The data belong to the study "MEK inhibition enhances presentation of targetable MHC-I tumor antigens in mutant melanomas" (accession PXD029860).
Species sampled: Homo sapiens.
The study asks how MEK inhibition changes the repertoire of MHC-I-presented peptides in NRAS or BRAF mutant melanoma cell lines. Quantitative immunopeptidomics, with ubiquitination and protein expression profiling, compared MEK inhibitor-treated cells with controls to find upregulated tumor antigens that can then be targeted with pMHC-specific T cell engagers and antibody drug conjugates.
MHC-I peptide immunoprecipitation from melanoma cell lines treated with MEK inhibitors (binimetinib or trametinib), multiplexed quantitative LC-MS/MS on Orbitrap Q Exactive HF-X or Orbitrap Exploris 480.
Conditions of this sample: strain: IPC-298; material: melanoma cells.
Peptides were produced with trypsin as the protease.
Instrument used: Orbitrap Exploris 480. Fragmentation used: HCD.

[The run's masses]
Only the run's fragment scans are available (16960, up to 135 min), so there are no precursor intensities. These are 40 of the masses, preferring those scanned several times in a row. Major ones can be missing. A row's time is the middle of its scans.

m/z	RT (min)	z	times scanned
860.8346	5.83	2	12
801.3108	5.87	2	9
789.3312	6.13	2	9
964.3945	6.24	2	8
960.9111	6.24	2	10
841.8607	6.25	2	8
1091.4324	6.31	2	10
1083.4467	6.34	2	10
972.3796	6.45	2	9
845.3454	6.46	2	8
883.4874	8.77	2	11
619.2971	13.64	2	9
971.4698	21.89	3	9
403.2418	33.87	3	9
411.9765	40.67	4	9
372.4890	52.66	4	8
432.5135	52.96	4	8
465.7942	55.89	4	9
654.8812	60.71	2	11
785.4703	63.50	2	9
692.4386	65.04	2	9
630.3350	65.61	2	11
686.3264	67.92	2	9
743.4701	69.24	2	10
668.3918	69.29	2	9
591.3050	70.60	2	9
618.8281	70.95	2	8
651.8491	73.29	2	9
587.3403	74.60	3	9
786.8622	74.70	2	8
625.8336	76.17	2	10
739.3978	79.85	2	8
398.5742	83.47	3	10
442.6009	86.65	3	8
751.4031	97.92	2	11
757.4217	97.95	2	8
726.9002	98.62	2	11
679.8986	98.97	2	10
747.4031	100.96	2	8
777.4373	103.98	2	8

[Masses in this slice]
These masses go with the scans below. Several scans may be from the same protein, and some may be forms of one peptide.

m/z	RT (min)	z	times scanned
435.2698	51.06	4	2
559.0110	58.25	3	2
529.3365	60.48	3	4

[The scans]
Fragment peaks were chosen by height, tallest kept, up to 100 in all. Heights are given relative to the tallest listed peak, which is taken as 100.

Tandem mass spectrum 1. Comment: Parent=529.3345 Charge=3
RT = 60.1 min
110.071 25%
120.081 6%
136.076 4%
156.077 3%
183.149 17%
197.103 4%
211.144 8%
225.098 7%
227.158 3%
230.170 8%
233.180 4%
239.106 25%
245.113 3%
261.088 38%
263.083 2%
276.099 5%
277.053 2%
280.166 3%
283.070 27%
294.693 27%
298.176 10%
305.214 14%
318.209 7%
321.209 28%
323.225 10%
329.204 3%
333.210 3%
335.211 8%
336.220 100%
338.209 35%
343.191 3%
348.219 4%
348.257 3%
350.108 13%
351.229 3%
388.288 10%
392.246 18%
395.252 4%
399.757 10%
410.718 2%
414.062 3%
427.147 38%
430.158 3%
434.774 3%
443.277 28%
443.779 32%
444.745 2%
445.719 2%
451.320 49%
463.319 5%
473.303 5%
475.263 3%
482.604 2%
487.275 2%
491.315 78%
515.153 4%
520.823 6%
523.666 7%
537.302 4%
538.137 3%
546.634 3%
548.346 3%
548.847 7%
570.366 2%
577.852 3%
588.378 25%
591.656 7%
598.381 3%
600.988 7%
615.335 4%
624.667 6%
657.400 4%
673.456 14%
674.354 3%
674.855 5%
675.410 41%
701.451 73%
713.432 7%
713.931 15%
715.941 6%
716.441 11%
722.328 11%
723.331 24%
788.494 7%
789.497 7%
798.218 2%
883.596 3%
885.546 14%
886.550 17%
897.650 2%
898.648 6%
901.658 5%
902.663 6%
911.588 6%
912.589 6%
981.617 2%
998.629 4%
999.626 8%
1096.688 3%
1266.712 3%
Matches:
1. (tmtpro)-SVPLPISHK(tmtpro) [confident, 99%]
Source protein: Ubiquitin carboxyl-terminal hydrolase 11 (USP11, P51784)
Fragment ions: 491.315 -> b2; 701.451 -> b4; 451.320 -> y1; 675.410 -> y3; 338.209 -> y3++; 443.277 -> y5++; 294.693 -> y2++; 110.071 -> immonium H; 392.246 -> b1; 305.214 -> intact tag; 673.456 -> a4; 885.546 -> y5; 298.176 -> internal-PIS; 789.497 -> y4 13C; 788.494 -> y4; 912.589 -> b6 13C; 911.588 -> b6; 463.319 -> a2; 473.303 -> b2-H2O; 657.400 -> y3-H2O; 998.629 -> b7; 280.166 -> internal-PIS-H2O; 329.204 -> y3-H2O++; 548.346 -> y7++; 883.596 -> a6; 570.366 -> y2-H2O

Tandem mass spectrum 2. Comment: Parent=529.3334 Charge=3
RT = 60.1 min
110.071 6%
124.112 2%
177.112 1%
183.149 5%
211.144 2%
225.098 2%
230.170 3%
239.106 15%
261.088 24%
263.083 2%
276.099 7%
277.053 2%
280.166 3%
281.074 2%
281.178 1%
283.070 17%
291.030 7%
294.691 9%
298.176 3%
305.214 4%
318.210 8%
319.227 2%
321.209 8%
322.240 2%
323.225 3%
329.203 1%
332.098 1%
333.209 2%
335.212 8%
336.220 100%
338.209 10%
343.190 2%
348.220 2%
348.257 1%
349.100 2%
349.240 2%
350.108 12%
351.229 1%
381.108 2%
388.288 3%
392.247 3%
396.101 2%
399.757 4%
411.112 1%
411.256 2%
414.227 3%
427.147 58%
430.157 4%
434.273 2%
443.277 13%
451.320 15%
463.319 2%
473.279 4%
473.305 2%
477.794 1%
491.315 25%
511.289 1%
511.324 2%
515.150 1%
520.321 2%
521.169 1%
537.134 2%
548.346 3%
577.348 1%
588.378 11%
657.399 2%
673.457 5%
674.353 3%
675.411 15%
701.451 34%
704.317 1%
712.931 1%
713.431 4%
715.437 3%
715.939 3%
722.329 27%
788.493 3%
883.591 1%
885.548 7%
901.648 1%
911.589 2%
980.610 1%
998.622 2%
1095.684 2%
Same precursor as scan 1 and at about the same time. Shared peaks include scan 1's y1, y2++, y3, y3++, y4, y5, y5++ and y7++.
Matches:
1. (tmtpro)-SVPLPISHK(tmtpro) [confident, 99%]
Source protein: Ubiquitin carboxyl-terminal hydrolase 11 (USP11, P51784)
Fragment ions: 701.451 -> b4; 491.315 -> b2; 451.320 -> y1; 675.411 -> y3; 443.277 -> y5++; 338.209 -> y3++; 294.691 -> y2++; 885.548 -> y5; 110.071 -> immonium H; 673.457 -> a4; 305.214 -> intact tag; 392.247 -> b1; 788.493 -> y4; 548.346 -> y7++; 280.166 -> internal-PIS-H2O; 298.176 -> internal-PIS; 998.622 -> b7; 911.589 -> b6; 473.305 -> b2-H2O; 1095.684 -> y7; 463.319 -> a2; 434.273 -> y5-H2O++; 657.399 -> y3-H2O; 329.203 -> y3-H2O++; 883.591 -> a6; 980.610 -> b7-H2O

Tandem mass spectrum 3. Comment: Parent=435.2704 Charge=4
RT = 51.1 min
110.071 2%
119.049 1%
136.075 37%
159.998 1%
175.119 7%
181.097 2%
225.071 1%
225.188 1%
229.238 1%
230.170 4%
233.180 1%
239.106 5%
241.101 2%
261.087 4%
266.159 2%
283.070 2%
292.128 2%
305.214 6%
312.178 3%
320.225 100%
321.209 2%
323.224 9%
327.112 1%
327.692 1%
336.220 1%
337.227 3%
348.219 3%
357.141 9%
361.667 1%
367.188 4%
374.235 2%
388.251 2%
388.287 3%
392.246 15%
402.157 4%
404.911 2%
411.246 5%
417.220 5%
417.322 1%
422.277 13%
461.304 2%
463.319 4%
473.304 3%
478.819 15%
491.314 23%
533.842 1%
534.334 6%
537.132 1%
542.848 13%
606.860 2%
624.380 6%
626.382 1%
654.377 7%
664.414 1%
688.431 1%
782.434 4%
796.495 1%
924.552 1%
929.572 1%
Matches:
1. (tmtpro)-SVYQIK(tmtpro)VHR [confident, 99%]
Source protein: Cytoplasmic dynein 1 heavy chain 1 (DYNC1H1, Q14204)
Fragment ions: 136.075 -> immonium Y; 491.314 -> b2; 392.246 -> b1; 478.819 -> y5++; 542.848 -> y6++; 422.277 -> y4++; 654.377 -> b3; 175.119 -> y1; 534.334 -> y6-NH3++; 624.380 -> y7++; 305.214 -> intact tag; 411.246 -> y3; 463.319 -> a2; 782.434 -> b4; 312.178 -> y2; 473.304 -> b2-H2O; 110.071 -> immonium H; 292.128 -> internal-YQ; 664.414 -> b6++; 626.382 -> a3

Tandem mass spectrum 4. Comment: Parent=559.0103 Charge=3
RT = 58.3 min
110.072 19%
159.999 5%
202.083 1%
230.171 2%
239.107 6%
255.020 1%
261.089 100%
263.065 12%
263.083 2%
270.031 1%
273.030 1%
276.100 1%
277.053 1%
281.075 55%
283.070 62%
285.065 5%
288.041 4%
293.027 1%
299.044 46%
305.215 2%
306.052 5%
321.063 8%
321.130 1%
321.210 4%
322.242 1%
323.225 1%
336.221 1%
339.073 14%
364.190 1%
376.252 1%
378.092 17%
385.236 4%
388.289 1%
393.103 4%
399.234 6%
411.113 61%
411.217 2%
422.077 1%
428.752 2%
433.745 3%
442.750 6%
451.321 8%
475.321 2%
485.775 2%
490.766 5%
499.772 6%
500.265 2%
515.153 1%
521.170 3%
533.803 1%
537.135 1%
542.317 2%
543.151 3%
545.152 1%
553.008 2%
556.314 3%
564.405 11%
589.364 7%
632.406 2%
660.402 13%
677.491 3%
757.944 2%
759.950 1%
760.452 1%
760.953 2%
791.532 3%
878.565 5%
Matches:
1. (tmtpro)-AVNAHSNILK(tmtpro) [confident, 99%]
Source protein: MICOS complex subunit MIC60 (IMMT, Q16891)
Fragment ions: 110.072 -> immonium H; 660.402 -> b4; 564.405 -> y2; 451.321 -> y1; 589.364 -> b3; 442.750 -> b6++; 399.234 -> b5++; 499.772 -> b7++; 490.766 -> b7-H2O++; 878.565 -> y5; 791.532 -> y4; 556.314 -> b8++; 433.745 -> b6-H2O++; 677.491 -> y3; 553.008 -> parent-H2O+++; 475.321 -> b2; 632.406 -> a4; 305.215 -> intact tag; 376.252 -> b1

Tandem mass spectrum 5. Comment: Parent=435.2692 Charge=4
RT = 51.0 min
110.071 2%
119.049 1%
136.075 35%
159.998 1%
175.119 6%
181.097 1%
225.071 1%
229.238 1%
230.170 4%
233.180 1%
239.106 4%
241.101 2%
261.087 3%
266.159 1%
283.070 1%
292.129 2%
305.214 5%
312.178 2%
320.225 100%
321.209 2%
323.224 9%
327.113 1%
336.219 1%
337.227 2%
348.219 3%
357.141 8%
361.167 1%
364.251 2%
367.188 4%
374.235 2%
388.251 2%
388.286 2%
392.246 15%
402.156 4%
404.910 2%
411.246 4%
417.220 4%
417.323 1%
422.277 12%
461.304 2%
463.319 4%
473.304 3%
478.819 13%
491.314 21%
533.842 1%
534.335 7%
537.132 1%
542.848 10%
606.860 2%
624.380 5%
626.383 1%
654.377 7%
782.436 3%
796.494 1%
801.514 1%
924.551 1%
Same precursor as scan 3 and at about the same time. The peaks in common include that scan's b4, y1, y2, y3, y4++, y5++, y6++ and y7++.
Matches:
1. (tmtpro)-SVYQIK(tmtpro)VHR [confident, 99%]
Source protein: Cytoplasmic dynein 1 heavy chain 1 (DYNC1H1, Q14204)
Fragment ions: 136.075 -> immonium Y; 491.314 -> b2; 392.246 -> b1; 478.819 -> y5++; 422.277 -> y4++; 542.848 -> y6++; 534.335 -> y6-NH3++; 654.377 -> b3; 175.119 -> y1; 305.214 -> intact tag; 624.380 -> y7++; 411.246 -> y3; 463.319 -> a2; 782.436 -> b4; 473.304 -> b2-H2O; 312.178 -> y2; 110.071 -> immonium H; 364.251 -> a1; 292.129 -> internal-YQ; 626.383 -> a3

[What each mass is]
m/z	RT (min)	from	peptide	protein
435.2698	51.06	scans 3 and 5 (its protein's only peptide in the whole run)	(tmtpro)-SVYQIK(tmtpro)VHR	DYNC1H1 (rests on one peptide)
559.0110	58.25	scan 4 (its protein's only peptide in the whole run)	(tmtpro)-AVNAHSNILK(tmtpro)	IMMT (rests on one peptide)
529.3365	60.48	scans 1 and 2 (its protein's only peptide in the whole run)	(tmtpro)-SVPLPISHK(tmtpro)	USP11 (rests on one peptide)